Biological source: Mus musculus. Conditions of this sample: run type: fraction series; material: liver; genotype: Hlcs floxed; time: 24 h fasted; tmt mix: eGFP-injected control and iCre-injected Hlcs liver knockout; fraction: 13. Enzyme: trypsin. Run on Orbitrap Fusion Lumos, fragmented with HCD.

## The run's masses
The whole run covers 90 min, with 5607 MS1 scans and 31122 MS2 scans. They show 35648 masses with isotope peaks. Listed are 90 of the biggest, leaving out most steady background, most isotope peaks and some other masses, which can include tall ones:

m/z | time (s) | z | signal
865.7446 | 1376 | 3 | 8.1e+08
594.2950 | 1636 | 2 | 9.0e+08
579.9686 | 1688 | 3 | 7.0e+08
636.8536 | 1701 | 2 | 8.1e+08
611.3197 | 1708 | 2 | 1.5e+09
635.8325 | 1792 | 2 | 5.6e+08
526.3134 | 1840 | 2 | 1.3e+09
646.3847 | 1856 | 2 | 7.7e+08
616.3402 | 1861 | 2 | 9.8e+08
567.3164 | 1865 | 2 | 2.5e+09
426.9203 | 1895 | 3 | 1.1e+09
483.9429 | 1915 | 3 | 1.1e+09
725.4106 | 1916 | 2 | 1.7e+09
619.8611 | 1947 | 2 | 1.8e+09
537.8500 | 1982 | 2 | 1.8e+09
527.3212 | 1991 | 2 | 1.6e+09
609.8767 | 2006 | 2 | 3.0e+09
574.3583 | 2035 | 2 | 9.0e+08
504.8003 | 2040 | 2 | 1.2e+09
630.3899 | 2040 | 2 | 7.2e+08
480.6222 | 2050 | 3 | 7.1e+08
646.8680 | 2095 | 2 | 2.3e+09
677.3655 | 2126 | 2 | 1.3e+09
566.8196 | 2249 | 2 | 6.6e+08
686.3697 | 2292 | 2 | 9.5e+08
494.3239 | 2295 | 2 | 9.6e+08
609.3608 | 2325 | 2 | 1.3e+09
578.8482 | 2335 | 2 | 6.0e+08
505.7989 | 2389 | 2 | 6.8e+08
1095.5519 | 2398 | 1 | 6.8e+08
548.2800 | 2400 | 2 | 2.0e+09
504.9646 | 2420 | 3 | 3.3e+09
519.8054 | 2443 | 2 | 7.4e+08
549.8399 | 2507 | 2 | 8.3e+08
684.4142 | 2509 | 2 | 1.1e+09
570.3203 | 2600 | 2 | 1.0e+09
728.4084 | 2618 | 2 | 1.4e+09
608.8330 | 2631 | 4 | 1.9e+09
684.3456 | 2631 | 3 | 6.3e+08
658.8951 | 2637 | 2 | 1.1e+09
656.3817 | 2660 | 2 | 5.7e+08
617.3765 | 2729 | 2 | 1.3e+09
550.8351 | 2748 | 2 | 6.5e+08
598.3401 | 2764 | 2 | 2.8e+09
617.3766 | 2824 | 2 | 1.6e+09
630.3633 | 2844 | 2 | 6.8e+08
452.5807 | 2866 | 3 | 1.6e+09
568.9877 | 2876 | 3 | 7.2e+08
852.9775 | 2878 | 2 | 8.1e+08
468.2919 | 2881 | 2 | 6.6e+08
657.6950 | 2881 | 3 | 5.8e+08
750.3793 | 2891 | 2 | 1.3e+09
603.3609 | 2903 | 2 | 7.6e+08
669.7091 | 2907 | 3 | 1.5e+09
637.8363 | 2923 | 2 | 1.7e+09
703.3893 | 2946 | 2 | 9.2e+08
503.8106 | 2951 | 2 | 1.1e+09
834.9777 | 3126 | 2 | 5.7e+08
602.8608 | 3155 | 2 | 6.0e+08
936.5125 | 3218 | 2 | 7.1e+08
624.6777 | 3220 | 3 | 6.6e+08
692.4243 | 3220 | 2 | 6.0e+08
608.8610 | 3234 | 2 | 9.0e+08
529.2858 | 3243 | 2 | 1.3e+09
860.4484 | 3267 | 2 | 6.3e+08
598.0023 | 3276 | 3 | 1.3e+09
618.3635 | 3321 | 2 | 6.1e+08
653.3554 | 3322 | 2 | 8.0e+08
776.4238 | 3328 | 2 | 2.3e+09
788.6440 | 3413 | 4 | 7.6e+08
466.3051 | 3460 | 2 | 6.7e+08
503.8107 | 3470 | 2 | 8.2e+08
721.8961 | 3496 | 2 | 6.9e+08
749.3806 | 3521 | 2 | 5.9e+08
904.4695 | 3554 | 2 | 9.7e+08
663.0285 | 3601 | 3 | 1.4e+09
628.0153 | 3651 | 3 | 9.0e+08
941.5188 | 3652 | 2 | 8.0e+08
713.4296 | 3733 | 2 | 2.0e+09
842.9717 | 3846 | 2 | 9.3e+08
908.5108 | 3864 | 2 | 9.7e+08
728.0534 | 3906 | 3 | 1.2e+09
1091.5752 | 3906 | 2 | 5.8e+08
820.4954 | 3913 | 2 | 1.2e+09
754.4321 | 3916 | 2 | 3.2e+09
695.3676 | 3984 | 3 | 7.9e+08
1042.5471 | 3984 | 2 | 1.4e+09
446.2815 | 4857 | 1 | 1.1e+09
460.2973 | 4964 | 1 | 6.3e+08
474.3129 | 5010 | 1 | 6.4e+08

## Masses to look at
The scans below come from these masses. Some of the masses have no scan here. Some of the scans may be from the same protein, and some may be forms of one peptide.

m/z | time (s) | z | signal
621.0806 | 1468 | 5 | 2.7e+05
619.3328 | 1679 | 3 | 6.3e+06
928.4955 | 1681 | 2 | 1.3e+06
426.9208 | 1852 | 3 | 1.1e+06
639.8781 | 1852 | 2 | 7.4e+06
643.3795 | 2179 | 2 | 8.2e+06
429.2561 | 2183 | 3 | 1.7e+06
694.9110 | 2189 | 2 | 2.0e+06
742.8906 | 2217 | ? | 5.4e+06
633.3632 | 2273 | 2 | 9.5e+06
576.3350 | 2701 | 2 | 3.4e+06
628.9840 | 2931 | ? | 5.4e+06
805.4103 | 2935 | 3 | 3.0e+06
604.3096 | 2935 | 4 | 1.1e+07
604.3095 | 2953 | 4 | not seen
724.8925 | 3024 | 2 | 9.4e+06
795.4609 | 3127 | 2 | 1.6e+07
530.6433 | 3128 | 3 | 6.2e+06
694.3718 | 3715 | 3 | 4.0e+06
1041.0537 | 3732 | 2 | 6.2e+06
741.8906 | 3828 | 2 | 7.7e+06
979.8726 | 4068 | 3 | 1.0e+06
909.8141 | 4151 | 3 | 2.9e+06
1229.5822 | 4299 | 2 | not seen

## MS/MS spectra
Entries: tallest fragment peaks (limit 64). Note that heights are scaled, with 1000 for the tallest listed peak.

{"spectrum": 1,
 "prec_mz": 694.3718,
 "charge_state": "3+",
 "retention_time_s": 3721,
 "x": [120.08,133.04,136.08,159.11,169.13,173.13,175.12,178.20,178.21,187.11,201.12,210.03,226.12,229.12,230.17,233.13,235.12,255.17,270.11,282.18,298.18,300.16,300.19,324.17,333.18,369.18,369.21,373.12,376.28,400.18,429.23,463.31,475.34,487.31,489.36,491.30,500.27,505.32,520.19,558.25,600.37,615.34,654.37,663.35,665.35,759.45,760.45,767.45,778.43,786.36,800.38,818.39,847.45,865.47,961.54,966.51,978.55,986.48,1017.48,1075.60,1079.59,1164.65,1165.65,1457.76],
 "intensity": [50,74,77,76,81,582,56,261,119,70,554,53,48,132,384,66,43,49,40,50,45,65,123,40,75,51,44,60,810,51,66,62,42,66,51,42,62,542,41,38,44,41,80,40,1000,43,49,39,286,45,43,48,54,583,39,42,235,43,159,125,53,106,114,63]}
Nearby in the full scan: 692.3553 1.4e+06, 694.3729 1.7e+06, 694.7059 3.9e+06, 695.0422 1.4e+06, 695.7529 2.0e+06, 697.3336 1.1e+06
Proposed sequence: SLVEASSSGVSVLSLC[Carbamidomethyl]EK[TMT6plex] (prob. 99%)
Matched peaks: 133.04 is imm C(cam); 159.11 is internal VS-CO; 173.13 is a2; 187.11 is internal VS; 201.12 is b2; 229.12 is internal VE; 230.17 is whole tag; 282.18 is b3-H2O; 300.16 is internal VEA; 300.19 is b3; 324.17 is y3-H2O(2+); 333.18 is y3(2+); 376.28 is y1; 429.23 is b4; 487.31 is y2-H2O; 500.27 is b5; 505.32 is y2; 665.35 is y3; 778.43 is y4; 800.38 is b9-H2O; 818.39 is b9; 847.45 is y5-H2O; 865.47 is y5; 978.55 is y6; 986.48 is b11-H2O; 1164.65 is y8; 1165.65 is y8 iso1

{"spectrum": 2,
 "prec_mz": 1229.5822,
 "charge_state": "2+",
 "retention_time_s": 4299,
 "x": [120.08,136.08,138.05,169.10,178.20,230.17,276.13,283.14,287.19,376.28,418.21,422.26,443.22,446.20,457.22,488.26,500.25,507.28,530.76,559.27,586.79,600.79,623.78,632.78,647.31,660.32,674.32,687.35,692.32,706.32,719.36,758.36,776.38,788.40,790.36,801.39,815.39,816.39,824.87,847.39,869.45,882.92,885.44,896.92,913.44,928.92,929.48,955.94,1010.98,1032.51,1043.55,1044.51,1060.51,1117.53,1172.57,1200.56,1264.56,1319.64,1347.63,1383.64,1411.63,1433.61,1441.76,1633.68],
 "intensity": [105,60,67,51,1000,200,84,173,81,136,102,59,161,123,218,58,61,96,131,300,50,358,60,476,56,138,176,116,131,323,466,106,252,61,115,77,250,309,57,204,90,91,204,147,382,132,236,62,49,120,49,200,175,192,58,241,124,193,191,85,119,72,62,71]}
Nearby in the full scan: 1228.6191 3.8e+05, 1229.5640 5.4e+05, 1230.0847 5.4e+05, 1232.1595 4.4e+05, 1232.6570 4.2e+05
Proposed sequence: [TMT6plex]-GYGPDGHFGM[Oxidation]FPANYVELIE (prob. 99%)
Matched peaks: 120.08 is imm F; 136.08 is imm Y; 230.17 is whole tag; 283.14 is internal PAN; 287.19 is b1; 422.26 is a2; 446.20 is internal PANY; 507.28 is b3; 623.78 is b10-H2O(2+); 632.78 is b10(2+); 674.32 is internal PANYVE; 706.32 is b11(2+); 719.36 is b5; 758.36 is b6-H2O; 776.38 is b6; 790.36 is b13(2+); 847.39 is b14(2+); 885.44 is a7; 913.44 is b7; 928.92 is b15(2+); 1032.51 is a8; 1060.51 is b8; 1117.53 is b9; 1200.56 is b10-CH4SO; 1264.56 is b10; 1347.63 is b11-CH4SO; 1383.64 is a11; 1411.63 is b11

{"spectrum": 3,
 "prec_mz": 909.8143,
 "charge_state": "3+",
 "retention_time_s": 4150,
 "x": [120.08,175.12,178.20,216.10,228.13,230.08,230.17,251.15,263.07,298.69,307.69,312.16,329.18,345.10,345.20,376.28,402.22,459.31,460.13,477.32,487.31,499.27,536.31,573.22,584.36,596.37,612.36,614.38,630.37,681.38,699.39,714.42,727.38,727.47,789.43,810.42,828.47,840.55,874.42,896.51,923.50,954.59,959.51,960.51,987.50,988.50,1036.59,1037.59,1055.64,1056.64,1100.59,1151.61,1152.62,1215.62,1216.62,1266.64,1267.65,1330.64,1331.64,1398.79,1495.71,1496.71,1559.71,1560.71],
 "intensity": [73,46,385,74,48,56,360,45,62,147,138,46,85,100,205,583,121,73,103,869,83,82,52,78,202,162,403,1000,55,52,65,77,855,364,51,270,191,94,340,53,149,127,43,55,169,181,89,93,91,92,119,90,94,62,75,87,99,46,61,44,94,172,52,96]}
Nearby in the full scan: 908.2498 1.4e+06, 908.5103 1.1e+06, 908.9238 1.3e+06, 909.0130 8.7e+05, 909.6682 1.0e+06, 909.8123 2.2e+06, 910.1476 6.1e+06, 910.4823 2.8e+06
Proposed sequence: [TMT6plex]-DGPLNM[Oxidation]ILDDGGDLTNLIHTK[TMT6plex] as its M+1 isotope (prob. 90%)
Matched peaks: 216.10 is internal TN; 228.13 is internal LN; 230.08 is internal DGG; 230.17 is whole tag; 251.15 is internal IH; 298.69 is y3-H2O(2+); 307.69 is y3(2+); 329.18 is internal LTN; 345.10 is internal DDGG; 345.20 is b1; 376.28 is y1; 402.22 is b2; 459.31 is y2-H2O; 477.32 is y2; 499.27 is b3; 584.36 is a4; 596.37 is y3-H2O; 612.36 is b4; 614.38 is y3; 727.47 is y4; 840.55 is y5; 954.59 is y6; 1055.64 is y7; 1056.64 is y7 iso1

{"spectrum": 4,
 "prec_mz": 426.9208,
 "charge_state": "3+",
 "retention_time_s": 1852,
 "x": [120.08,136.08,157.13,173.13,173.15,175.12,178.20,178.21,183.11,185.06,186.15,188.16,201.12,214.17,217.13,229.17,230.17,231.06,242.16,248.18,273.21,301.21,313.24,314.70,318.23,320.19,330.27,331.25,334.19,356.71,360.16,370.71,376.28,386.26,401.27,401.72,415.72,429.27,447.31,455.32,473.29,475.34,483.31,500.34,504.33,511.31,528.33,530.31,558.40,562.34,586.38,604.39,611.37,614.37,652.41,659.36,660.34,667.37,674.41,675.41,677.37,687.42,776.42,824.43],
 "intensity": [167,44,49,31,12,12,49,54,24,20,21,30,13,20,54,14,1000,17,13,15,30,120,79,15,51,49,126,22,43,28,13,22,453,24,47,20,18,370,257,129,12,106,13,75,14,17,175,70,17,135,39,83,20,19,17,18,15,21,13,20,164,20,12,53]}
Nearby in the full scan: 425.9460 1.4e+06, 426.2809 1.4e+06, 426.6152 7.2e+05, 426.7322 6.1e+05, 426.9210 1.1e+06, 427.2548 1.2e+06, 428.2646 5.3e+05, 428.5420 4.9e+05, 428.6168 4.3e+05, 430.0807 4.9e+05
Proposed sequence: [TMT6plex]-AQVM[Oxidation]EVK[TMT6plex] (prob. 99%)
Matched peaks: 230.17 is whole tag; 273.21 is a1; 301.21 is b1; 376.28 is y1; 401.27 is a2; 429.27 is b2; 475.34 is y2; 500.34 is a3; 511.31 is b3-NH3; 528.33 is b3; 586.38 is y3-H2O; 604.39 is y3; 611.37 is b4-CH4SO; 687.42 is y4-CH4SO

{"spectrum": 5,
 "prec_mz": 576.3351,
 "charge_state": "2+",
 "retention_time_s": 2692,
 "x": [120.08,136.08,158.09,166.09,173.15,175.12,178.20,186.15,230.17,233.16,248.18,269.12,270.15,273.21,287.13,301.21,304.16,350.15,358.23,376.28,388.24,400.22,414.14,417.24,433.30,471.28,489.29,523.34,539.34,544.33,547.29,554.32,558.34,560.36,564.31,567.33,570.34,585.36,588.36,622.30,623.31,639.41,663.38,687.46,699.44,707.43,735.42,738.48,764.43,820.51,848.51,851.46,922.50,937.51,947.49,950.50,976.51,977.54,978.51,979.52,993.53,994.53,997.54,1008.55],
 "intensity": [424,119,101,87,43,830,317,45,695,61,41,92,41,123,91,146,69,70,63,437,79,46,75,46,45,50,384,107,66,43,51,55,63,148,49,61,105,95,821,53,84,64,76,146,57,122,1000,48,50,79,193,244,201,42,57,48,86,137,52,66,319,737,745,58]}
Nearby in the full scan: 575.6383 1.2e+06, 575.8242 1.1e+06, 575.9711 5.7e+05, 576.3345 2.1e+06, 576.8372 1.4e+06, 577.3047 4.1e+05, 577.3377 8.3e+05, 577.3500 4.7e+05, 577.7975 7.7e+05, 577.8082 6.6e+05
Proposed sequence: [TMT6plex]-ASTVFIER (prob. 99%)
Matched peaks: 120.08 is imm F; 158.09 is y1-NH3; 175.12 is y1; 230.17 is whole tag; 273.21 is a1; 287.13 is y2-NH3; 301.21 is b1; 304.16 is y2; 388.24 is b2; 400.22 is y3-NH3; 417.24 is y3; 471.28 is b3-H2O; 489.29 is b3; 547.29 is y4-NH3; 560.36 is a4; 564.31 is y4; 567.33 is prec-H2O(2+); 570.34 is b4-H2O; 588.36 is b4; 663.38 is y5; 707.43 is a5; 735.42 is b5; 764.43 is y6; 820.51 is a6; 848.51 is b6; 851.46 is y7

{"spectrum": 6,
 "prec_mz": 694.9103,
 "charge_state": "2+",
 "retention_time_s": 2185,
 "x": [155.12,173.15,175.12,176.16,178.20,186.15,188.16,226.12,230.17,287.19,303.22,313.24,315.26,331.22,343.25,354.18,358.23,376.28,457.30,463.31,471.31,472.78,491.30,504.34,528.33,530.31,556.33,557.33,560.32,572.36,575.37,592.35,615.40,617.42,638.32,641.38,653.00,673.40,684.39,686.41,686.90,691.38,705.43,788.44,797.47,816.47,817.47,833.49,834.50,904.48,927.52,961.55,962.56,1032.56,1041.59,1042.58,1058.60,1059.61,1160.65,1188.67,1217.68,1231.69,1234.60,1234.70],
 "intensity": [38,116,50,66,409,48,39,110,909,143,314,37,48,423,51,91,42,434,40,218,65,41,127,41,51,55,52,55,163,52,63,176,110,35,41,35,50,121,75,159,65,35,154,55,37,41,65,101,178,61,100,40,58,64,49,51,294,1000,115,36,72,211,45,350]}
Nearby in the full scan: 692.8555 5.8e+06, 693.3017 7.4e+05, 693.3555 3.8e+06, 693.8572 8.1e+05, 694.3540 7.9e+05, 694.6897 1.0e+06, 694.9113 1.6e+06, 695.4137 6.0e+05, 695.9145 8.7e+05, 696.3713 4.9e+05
Proposed sequence: [TMT6plex]-TPQQLESK[TMT6plex] (prob. 99%)
Matched peaks: 230.17 is whole tag; 303.22 is a1; 331.22 is b1; 354.18 is internal PQQ; 376.28 is y1; 463.31 is y2; 528.33 is a3; 556.33 is b3; 592.35 is y3; 684.39 is b4; 705.43 is y4; 797.47 is b5; 816.47 is y5-NH3; 833.49 is y5; 961.55 is y6; 1058.60 is y7

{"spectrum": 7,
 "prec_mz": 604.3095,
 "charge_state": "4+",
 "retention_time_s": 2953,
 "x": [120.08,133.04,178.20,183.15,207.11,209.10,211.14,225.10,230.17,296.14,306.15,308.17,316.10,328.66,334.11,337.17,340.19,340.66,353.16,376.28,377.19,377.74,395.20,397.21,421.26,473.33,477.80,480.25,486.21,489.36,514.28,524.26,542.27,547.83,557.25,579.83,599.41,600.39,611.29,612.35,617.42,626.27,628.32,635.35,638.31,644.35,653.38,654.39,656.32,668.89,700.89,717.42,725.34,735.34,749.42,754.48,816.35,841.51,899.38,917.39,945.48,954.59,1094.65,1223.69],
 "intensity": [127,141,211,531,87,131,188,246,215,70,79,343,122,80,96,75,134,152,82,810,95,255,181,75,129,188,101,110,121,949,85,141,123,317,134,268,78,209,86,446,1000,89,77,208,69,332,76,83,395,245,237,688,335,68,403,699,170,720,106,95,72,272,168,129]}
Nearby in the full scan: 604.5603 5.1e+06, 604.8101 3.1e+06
Proposed sequence: VAHSFNC[Carbamidomethyl]TPIEGM[Oxidation]LSHQLK[TMT6plex] (prob. 99%)
Matched peaks: 120.08 is imm F; 133.04 is imm C(cam); 183.15 is internal PI-CO; 209.10 is internal AH; 211.14 is internal PI; 225.10 is internal HS; 230.17 is whole tag; 296.14 is internal AHS; 308.17 is b3; 316.10 is internal EGM[Oxidation]-H2O; 328.66 is b6(2+); 334.11 is internal EGM[Oxidation]; 340.19 is internal PIE; 353.16 is internal SHQ; 376.28 is y1; 377.19 is b4-H2O; 377.74 is y4(2+); 395.20 is b4; 397.21 is internal PIEG; 421.26 is y5(2+); 477.80 is y6(2+); 486.21 is internal HSFN; 489.36 is y2; 514.28 is a5; 524.26 is b5-H2O; 542.27 is b5; 547.83 is y8-CH4SO(2+); 579.83 is y8(2+); 599.41 is y3-H2O; 600.39 is y3-NH3; 612.35 is y9-CH4SO(2+); 617.42 is y3; 628.32 is a6; 635.35 is y9-H2O(2+); 638.31 is b6-H2O; 644.35 is y9(2+); 656.32 is b6; 668.89 is y10-CH4SO(2+); 700.89 is y10(2+); 717.42 is y11-CH4SO(2+); 749.42 is y11(2+); 754.48 is y4; 816.35 is b7; 841.51 is y5; 899.38 is b8-H2O; 917.39 is b8; 954.59 is y6; 1094.65 is y8-CH4SO; 1223.69 is y9-CH4SO

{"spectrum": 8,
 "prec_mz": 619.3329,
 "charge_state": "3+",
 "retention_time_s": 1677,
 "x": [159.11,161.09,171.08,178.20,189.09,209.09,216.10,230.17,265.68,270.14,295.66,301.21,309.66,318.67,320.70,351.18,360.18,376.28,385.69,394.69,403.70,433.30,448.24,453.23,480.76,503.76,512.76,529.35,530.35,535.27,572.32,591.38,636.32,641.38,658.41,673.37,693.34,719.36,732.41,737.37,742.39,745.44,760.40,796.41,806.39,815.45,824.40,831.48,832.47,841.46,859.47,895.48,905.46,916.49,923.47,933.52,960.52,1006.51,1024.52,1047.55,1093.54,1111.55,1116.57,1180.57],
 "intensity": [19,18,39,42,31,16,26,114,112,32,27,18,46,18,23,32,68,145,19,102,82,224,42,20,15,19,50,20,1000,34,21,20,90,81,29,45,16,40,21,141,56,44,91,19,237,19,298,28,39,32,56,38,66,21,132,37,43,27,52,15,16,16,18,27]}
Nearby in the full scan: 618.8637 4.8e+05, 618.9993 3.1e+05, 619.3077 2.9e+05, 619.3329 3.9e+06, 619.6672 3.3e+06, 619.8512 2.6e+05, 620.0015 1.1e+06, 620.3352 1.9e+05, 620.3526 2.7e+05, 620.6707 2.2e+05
Proposed sequence: [TMT6plex]-AM[Oxidation]STTSVTSSQPGK[TMT6plex] (prob. 99%)
Matched peaks: 161.09 is internal ST-CO; 171.08 is internal ST-H2O; 189.09 is internal ST; 216.10 is internal SQ; 230.17 is whole tag; 265.68 is y3(2+); 301.21 is b1; 376.28 is y1; 433.30 is y2; 448.24 is b2; 530.35 is y3; 535.27 is b3; 572.32 is b4-CH4SO; 636.32 is b4; 641.38 is y4-NH3; 658.41 is y4; 673.37 is b5-CH4SO; 719.36 is b5-H2O; 737.37 is b5; 745.44 is y5; 760.40 is b6-CH4SO; 796.41 is a6; 806.39 is b6-H2O; 815.45 is y6-NH3; 824.40 is b6; 832.47 is y6; 859.47 is b7-CH4SO; 895.48 is a7; 905.46 is b7-H2O; 916.49 is y7-NH3; 923.47 is b7; 933.52 is y7; 960.52 is b8-CH4SO; 1006.51 is b8-H2O; 1024.52 is b8; 1047.55 is b9-CH4SO; 1093.54 is b9-H2O; 1111.55 is b9; 1180.57 is b10-H2O

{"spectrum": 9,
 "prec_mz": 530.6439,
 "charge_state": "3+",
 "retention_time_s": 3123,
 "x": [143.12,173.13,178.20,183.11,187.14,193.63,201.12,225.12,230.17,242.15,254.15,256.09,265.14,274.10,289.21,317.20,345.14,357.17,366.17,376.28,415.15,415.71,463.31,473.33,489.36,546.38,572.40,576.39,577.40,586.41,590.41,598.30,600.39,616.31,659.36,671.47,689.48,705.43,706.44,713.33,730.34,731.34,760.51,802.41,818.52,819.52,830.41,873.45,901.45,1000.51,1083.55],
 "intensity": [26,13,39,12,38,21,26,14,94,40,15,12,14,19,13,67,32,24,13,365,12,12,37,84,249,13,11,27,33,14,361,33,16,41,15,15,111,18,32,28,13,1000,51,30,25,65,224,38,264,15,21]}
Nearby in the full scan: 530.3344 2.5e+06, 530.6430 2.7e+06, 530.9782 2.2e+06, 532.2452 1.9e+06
Proposed sequence: [TMT6plex]-SPDSDVAVTLK[TMT6plex] (prob. 99%)
Matched peaks: 173.13 is internal VT-CO; 183.11 is internal VT-H2O; 201.12 is internal VT; 230.17 is whole tag; 289.21 is a1; 317.20 is b1; 376.28 is y1; 415.15 is internal PDSD; 489.36 is y2; 572.40 is y3-H2O; 590.41 is y3; 598.30 is b4-H2O; 616.31 is b4; 671.47 is y4-H2O; 689.48 is y4; 713.33 is b5-H2O; 731.34 is b5; 760.51 is y5; 802.41 is a6; 830.41 is b6; 873.45 is a7; 901.45 is b7; 1000.51 is b8; 1083.55 is b9-H2O

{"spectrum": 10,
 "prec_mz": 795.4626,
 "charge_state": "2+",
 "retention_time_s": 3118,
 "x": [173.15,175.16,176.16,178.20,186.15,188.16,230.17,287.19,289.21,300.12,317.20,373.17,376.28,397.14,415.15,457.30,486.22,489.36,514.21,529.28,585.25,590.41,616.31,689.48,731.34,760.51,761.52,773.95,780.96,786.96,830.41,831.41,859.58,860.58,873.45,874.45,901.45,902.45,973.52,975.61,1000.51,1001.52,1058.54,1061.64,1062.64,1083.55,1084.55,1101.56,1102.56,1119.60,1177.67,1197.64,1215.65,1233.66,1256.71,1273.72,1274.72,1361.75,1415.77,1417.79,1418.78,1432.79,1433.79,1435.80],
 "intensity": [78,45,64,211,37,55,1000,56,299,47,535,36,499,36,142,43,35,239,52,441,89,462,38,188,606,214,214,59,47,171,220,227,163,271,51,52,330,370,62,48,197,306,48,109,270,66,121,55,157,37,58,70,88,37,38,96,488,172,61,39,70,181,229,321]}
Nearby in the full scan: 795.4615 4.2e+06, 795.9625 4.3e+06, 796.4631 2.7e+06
Same neutral mass as scan 9, at another charge and at about the same time. Shared peaks include that scan's b6, b7, b8, y1, y2, y3, y4 and y5.
Proposed sequence: [TMT6plex]-SPDSDVAVTLK[TMT6plex] (prob. 99%)
Matched peaks: 230.17 is whole tag; 289.21 is a1; 300.12 is internal PDS; 317.20 is b1; 373.17 is internal SDVA; 376.28 is y1; 415.15 is internal PDSD; 489.36 is y2; 514.21 is internal PDSDV; 529.28 is b3; 585.25 is internal PDSDVA; 590.41 is y3; 616.31 is b4; 689.48 is y4; 731.34 is b5; 760.51 is y5; 830.41 is b6; 831.41 is b6 iso1; 859.58 is y6; 873.45 is a7; 874.45 is a7 iso1; 901.45 is b7; 902.45 is b7 iso1; 1000.51 is b8; 1061.64 is y8; 1083.55 is b9-H2O; 1101.56 is b9; 1273.72 is y10

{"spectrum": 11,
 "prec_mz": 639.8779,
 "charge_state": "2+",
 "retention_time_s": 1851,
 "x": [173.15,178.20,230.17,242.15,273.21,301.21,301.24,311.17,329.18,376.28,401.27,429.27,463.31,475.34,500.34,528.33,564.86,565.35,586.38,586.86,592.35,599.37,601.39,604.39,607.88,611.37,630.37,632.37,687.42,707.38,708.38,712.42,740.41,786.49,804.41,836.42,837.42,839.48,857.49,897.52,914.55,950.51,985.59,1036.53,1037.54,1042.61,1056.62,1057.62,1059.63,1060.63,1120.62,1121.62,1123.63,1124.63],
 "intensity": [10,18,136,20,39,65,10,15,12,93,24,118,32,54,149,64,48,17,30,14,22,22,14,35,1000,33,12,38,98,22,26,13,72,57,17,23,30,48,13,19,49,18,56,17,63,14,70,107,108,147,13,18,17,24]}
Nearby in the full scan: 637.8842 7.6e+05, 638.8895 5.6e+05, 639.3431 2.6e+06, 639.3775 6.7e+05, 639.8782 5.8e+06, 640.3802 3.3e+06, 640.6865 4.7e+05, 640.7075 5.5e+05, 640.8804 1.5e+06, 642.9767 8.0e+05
Same neutral mass as scan 4, at another charge and at about the same time. Shared peaks include that scan's b1, b2, b3, y1, y2 and y3.
Proposed sequence: [TMT6plex]-AQVM[Oxidation]EVK[TMT6plex] (prob. 99%)
Matched peaks: 230.17 is whole tag; 273.21 is a1; 301.21 is b1; 376.28 is y1; 401.27 is a2; 429.27 is b2; 475.34 is y2; 500.34 is a3; 528.33 is b3; 586.38 is y3-H2O; 604.39 is y3; 607.88 is prec-CH4SO(2+); 611.37 is b4-CH4SO; 687.42 is y4-CH4SO; 740.41 is b5-CH4SO; 786.49 is y5-CH4SO; 804.41 is b5; 839.48 is b6-CH4SO; 914.55 is y6-CH4SO

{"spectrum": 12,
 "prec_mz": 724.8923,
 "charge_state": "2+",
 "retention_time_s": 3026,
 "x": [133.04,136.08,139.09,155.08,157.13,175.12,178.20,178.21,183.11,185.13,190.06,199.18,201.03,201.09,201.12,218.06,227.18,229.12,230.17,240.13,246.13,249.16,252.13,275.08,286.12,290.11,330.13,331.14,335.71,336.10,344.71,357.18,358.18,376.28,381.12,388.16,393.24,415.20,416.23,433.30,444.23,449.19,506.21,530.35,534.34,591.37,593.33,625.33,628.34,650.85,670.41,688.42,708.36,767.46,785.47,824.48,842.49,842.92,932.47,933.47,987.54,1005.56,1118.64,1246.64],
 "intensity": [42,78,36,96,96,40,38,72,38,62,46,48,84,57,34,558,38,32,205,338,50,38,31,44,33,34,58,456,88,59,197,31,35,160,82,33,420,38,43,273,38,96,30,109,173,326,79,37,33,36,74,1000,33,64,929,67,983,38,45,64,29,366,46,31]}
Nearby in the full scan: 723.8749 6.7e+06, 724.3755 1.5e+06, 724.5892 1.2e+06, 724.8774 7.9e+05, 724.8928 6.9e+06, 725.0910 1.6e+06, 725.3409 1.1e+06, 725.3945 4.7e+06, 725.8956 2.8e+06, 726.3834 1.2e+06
Proposed sequence: GC[Carbamidomethyl]LLYGPPGTGK[TMT6plex] (prob. 99%)
Matched peaks: 133.04 is imm C(cam); 136.08 is imm Y; 155.08 is internal GP; 190.06 is a2; 199.18 is internal LL-CO; 218.06 is b2; 227.18 is internal LL; 230.17 is whole tag; 252.13 is internal GPP; 331.14 is b3; 376.28 is y1; 393.24 is y6(2+); 415.20 is internal YGPP; 416.23 is a4; 433.30 is y2; 444.23 is b4; 534.34 is y3; 591.37 is y4; 670.41 is y5-H2O; 688.42 is y5; 767.46 is y6-H2O; 785.47 is y6; 824.48 is y7-H2O; 842.49 is y7; 987.54 is y8-H2O; 1005.56 is y8; 1118.64 is y9

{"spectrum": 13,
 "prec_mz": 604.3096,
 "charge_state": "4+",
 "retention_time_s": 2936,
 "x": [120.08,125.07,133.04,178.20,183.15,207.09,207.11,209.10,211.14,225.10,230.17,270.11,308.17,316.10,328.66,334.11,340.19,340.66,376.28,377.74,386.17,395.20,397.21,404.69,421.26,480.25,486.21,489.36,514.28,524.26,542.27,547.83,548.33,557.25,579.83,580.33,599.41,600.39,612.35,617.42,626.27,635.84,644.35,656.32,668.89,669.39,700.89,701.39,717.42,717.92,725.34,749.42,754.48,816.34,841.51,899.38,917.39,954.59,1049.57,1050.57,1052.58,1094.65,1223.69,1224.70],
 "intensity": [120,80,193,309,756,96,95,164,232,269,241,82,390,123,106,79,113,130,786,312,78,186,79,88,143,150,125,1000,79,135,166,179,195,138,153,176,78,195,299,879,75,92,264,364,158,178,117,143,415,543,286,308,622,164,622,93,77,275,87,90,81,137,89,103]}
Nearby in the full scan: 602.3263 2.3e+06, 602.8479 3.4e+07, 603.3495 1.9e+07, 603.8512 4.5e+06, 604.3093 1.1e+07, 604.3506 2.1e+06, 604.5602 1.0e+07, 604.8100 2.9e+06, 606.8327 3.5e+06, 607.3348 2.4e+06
Same precursor as scan 7 and at about the same time. Shared peaks include that scan's y4(2+), y5, y5(2+), y6, y8(2+), y9(2+), y10(2+) and y11(2+).
Proposed sequence: VAHSFNC[Carbamidomethyl]TPIEGM[Oxidation]LSHQLK[TMT6plex] (prob. 99%)
Matched peaks: 120.08 is imm F; 133.04 is imm C(cam); 183.15 is internal PI-CO; 207.09 is internal HS-H2O; 209.10 is internal AH; 211.14 is internal PI; 225.10 is internal HS; 230.17 is whole tag; 308.17 is b3; 316.10 is internal EGM[Oxidation]-H2O; 328.66 is b6(2+); 334.11 is internal EGM[Oxidation]; 340.19 is internal PIE; 376.28 is y1; 377.74 is y4(2+); 395.20 is b4; 397.21 is internal PIEG; 421.26 is y5(2+); 486.21 is internal HSFN; 489.36 is y2; 514.28 is a5; 524.26 is b5-H2O; 542.27 is b5; 547.83 is y8-CH4SO(2+); 548.33 is y8-CH4SO(2+) iso1; 579.83 is y8(2+); 580.33 is y8(2+) iso1; 599.41 is y3-H2O; 600.39 is y3-NH3; 612.35 is y9-CH4SO(2+); 617.42 is y3; 635.84 is y9-NH3(2+); 644.35 is y9(2+); 656.32 is b6; 668.89 is y10-CH4SO(2+); 669.39 is y10-CH4SO(2+) iso1; 700.89 is y10(2+); 701.39 is y10(2+) iso1; 717.42 is y11-CH4SO(2+); 717.92 is y11-CH4SO(2+) iso1; 749.42 is y11(2+); 754.48 is y4; 816.34 is b7; 841.51 is y5; 899.38 is b8-H2O; 917.39 is b8; 954.59 is y6; 1094.65 is y8-CH4SO; 1223.69 is y9-CH4SO; 1224.70 is y9-CH4SO iso1

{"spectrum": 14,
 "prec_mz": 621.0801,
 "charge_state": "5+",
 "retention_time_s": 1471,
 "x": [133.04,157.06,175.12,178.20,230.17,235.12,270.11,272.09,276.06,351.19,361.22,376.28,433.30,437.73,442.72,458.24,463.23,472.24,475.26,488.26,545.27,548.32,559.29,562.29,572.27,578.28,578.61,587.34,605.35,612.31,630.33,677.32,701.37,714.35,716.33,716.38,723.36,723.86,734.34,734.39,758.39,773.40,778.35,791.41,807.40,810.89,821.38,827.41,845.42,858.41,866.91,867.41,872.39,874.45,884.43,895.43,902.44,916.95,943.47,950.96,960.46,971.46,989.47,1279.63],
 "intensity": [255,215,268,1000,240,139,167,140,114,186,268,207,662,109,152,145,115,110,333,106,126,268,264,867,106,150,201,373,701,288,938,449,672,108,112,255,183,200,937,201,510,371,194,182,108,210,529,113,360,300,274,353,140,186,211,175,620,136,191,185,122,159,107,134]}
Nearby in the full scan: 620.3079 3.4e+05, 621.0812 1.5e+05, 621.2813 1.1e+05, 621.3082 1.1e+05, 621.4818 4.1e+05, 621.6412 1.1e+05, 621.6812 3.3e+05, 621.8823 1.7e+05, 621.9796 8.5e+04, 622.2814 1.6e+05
Proposed sequence: [Acetyl]-ASSPHQQLLHHHSTEVSC[Carbamidomethyl]DSSGDSNSVR (prob. 90%)
Matched peaks: 133.04 is imm C(cam); 175.12 is y1; 270.11 is b3-H2O; 361.22 is y3; 458.24 is y4-NH3; 475.26 is y4; 545.27 is y5-NH3; 562.29 is y5; 578.28 is b15(3+); 578.61 is b15(3+) iso1; 677.32 is y6; 716.33 is y7-H2O; 734.34 is y7; 778.35 is b7; 821.38 is y8; 866.91 is b15(2+); 867.41 is b15(2+) iso1; 950.96 is b17-H2O(2+)

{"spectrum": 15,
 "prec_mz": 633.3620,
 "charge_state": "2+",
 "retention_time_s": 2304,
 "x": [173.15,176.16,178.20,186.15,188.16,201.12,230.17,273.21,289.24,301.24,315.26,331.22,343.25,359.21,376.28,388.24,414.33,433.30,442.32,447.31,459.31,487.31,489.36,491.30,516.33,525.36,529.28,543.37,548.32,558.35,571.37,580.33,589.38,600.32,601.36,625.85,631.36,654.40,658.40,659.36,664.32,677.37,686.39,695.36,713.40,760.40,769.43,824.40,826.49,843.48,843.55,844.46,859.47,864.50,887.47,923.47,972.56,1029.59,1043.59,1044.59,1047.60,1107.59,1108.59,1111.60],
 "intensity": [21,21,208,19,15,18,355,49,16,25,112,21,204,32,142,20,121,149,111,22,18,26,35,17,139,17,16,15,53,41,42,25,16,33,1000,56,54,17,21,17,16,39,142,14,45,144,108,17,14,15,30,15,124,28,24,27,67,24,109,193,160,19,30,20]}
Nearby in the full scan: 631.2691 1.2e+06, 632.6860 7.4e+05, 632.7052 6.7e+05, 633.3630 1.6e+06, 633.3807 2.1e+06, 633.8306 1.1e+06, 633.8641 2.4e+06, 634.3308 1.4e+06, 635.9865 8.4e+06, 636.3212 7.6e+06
Proposed sequence: [TMT6plex]-LVM[Oxidation]EDGK[TMT6plex] (prob. 99%)
Matched peaks: 230.17 is whole tag; 315.26 is a1; 343.25 is b1; 376.28 is y1; 414.33 is a2; 433.30 is y2; 442.32 is b2; 525.36 is b3-CH4SO; 548.32 is y3; 601.36 is prec-CH4SO(2+); 654.40 is b4-CH4SO; 659.36 is y4-H2O; 677.37 is y4; 760.40 is y5-CH4SO; 769.43 is b5-CH4SO; 824.40 is y5; 859.47 is y6-CH4SO; 923.47 is y6

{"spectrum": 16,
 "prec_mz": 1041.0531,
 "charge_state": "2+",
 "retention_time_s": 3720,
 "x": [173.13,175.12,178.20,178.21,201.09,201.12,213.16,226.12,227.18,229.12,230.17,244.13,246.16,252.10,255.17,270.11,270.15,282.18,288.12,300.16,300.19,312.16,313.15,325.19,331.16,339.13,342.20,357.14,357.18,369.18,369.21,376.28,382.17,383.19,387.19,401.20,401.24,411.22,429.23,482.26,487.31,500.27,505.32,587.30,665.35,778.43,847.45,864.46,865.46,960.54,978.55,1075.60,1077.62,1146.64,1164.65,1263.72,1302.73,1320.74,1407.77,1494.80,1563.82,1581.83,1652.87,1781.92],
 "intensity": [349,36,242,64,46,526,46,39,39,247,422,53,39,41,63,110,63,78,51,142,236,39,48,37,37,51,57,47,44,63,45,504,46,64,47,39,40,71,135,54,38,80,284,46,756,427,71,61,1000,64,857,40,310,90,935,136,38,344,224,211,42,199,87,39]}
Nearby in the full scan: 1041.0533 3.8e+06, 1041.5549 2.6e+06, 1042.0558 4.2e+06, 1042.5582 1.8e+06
Same neutral mass as scan 1, in a different charge state and at about the same time. Shared peaks include scan 1's b5, y1, y2, y3, y4, y5, y6 and y8.
Proposed sequence: SLVEASSSGVSVLSLC[Carbamidomethyl]EK[TMT6plex] (prob. 99%)
Matched peaks: 173.13 is a2; 201.09 is internal EA; 201.12 is b2; 213.16 is internal LV; 226.12 is internal SGV-H2O; 229.12 is internal VE; 230.17 is whole tag; 244.13 is internal SGV; 270.11 is internal EAS-H2O; 282.18 is b3-H2O; 288.12 is internal EAS; 300.16 is internal VEA; 300.19 is b3; 331.16 is internal SSGV; 342.20 is internal LVE; 376.28 is y1; 387.19 is internal VEAS; 401.24 is a4; 411.22 is b4-H2O; 429.23 is b4; 482.26 is b5-H2O; 487.31 is y2-H2O; 500.27 is b5; 505.32 is y2; 587.30 is b6; 665.35 is y3; 778.43 is y4; 847.45 is y5-H2O; 865.46 is y5; 960.54 is y6-H2O; 978.55 is y6; 1077.62 is y7; 1146.64 is y8-H2O; 1164.65 is y8; 1263.72 is y9; 1302.73 is y10-H2O; 1320.74 is y10; 1407.77 is y11; 1494.80 is y12; 1563.82 is y13-H2O; 1581.83 is y13; 1652.87 is y14; 1781.92 is y15

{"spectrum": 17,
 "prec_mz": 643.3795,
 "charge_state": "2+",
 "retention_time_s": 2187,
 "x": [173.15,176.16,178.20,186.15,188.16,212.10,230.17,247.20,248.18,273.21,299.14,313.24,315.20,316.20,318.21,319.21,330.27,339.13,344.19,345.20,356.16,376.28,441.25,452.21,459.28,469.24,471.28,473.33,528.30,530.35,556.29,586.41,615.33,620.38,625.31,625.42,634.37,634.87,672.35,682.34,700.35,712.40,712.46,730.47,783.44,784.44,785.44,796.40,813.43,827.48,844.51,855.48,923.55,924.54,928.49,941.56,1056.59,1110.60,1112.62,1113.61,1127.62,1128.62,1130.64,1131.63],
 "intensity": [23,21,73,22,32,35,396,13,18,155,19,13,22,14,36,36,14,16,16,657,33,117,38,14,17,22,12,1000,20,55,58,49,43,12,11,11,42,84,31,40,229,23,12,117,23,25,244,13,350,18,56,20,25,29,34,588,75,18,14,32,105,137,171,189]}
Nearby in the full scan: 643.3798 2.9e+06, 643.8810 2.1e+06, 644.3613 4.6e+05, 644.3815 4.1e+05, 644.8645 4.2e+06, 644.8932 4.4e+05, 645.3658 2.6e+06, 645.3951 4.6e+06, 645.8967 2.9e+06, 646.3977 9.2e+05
Proposed sequence: [TMT6plex]-DPNSGLPK[TMT6plex] (prob. 99%)
Matched peaks: 212.10 is internal PN; 230.17 is whole tag; 299.14 is internal PNS; 345.20 is b1; 356.16 is internal PNSG; 376.28 is y1; 469.24 is internal PNSGL; 471.28 is y7(2+); 473.33 is y2; 528.30 is a3; 556.29 is b3; 586.41 is y3; 625.31 is b4-H2O; 625.42 is y4-H2O; 634.37 is prec-H2O(2+); 634.87 is prec-NH3(2+); 672.35 is a5; 682.34 is b5-H2O; 700.35 is b5; 712.46 is y5-H2O; 730.47 is y5; 785.44 is a6; 796.40 is b6-NH3; 813.43 is b6; 827.48 is y6-NH3; 844.51 is y6; 923.55 is y7-H2O; 924.54 is y7-NH3; 941.56 is y7

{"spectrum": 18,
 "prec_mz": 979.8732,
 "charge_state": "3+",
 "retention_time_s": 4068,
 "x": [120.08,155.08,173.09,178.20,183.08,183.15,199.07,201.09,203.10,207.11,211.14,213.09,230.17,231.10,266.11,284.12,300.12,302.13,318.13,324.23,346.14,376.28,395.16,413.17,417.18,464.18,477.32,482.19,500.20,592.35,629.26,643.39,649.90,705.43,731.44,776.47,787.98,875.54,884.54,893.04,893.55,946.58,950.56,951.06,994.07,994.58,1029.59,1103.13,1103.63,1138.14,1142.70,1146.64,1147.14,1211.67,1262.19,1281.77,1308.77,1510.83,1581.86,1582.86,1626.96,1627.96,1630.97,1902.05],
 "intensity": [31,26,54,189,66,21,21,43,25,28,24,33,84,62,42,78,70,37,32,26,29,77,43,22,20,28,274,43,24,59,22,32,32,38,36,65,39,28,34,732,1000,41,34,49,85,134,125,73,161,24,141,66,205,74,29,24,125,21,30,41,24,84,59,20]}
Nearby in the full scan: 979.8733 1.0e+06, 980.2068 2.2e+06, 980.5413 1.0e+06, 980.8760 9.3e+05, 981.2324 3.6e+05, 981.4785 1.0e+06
Proposed sequence: unassigned

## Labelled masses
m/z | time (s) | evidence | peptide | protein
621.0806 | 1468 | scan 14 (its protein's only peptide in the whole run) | [Acetyl]-ASSPHQQLLHHHSTEVSC[Carbamidomethyl]DSSGDSNSVR | Adcy9 (rests on one peptide)
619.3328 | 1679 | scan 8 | [TMT6plex]-AM[Oxidation]STTSVTSSQPGK[TMT6plex] | Dbnl
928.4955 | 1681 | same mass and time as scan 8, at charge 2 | [TMT6plex]-AM[Oxidation]STTSVTSSQPGK[TMT6plex] | Dbnl
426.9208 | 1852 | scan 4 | [TMT6plex]-AQVM[Oxidation]EVK[TMT6plex] | Eif5b
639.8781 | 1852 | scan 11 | [TMT6plex]-AQVM[Oxidation]EVK[TMT6plex] | Eif5b
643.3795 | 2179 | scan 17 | [TMT6plex]-DPNSGLPK[TMT6plex] | Dbnl
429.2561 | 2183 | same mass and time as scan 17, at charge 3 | [TMT6plex]-DPNSGLPK[TMT6plex] | Dbnl
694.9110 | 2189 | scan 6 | [TMT6plex]-TPQQLESK[TMT6plex] | Eif5b
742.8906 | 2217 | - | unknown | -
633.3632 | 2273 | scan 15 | [TMT6plex]-LVM[Oxidation]EDGK[TMT6plex] | Qars1
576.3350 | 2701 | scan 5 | [TMT6plex]-ASTVFIER | Qars1
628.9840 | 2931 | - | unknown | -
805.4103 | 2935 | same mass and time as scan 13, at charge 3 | VAHSFNC[Carbamidomethyl]TPIEGM[Oxidation]LSHQLK[TMT6plex] | Pa2g4
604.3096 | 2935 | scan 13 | VAHSFNC[Carbamidomethyl]TPIEGM[Oxidation]LSHQLK[TMT6plex] | Pa2g4
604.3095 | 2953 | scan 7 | VAHSFNC[Carbamidomethyl]TPIEGM[Oxidation]LSHQLK[TMT6plex] | Pa2g4
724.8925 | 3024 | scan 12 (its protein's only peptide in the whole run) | GC[Carbamidomethyl]LLYGPPGTGK[TMT6plex] | Psmc6 (rests on one peptide)
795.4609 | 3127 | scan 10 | [TMT6plex]-SPDSDVAVTLK[TMT6plex] | Eif5b
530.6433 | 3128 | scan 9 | [TMT6plex]-SPDSDVAVTLK[TMT6plex] | Eif5b
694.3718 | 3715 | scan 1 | SLVEASSSGVSVLSLC[Carbamidomethyl]EK[TMT6plex] | Pa2g4
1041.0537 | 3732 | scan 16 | SLVEASSSGVSVLSLC[Carbamidomethyl]EK[TMT6plex] | Pa2g4
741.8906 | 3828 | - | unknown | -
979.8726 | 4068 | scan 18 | unknown | -
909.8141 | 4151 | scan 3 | [TMT6plex]-DGPLNM[Oxidation]ILDDGGDLTNLIHTK[TMT6plex] as its M+1 isotope | Ahcy
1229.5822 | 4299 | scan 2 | [TMT6plex]-GYGPDGHFGM[Oxidation]FPANYVELIE | Dbnl

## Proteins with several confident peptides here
- Scans 1, 7, 13 and 16: 2 peptides of Proliferation-associated protein 2G4 (Pa2g4, P50580). These scans cover residues 34-51 and 173-191 of its 394 residues.
- Scans 2, 8 and 17: 3 peptides of Drebrin-like protein (Dbnl, Q62418). These scans cover residues 71-78, 275-288 and 417-436 of its 436 residues.
- Scans 4, 6, 9, 10 and 11: 3 peptides of Eukaryotic translation initiation factor 5B (Eif5b, Q05D44). These scans cover residues 453-460, 763-773 and 854-860 of its 1216 residues.
- Scans 5 and 15: 2 peptides of Glutamine--tRNA ligase (Qars1, Q8BML9). These scans cover residues 406-412 and 609-616 of its 775 residues.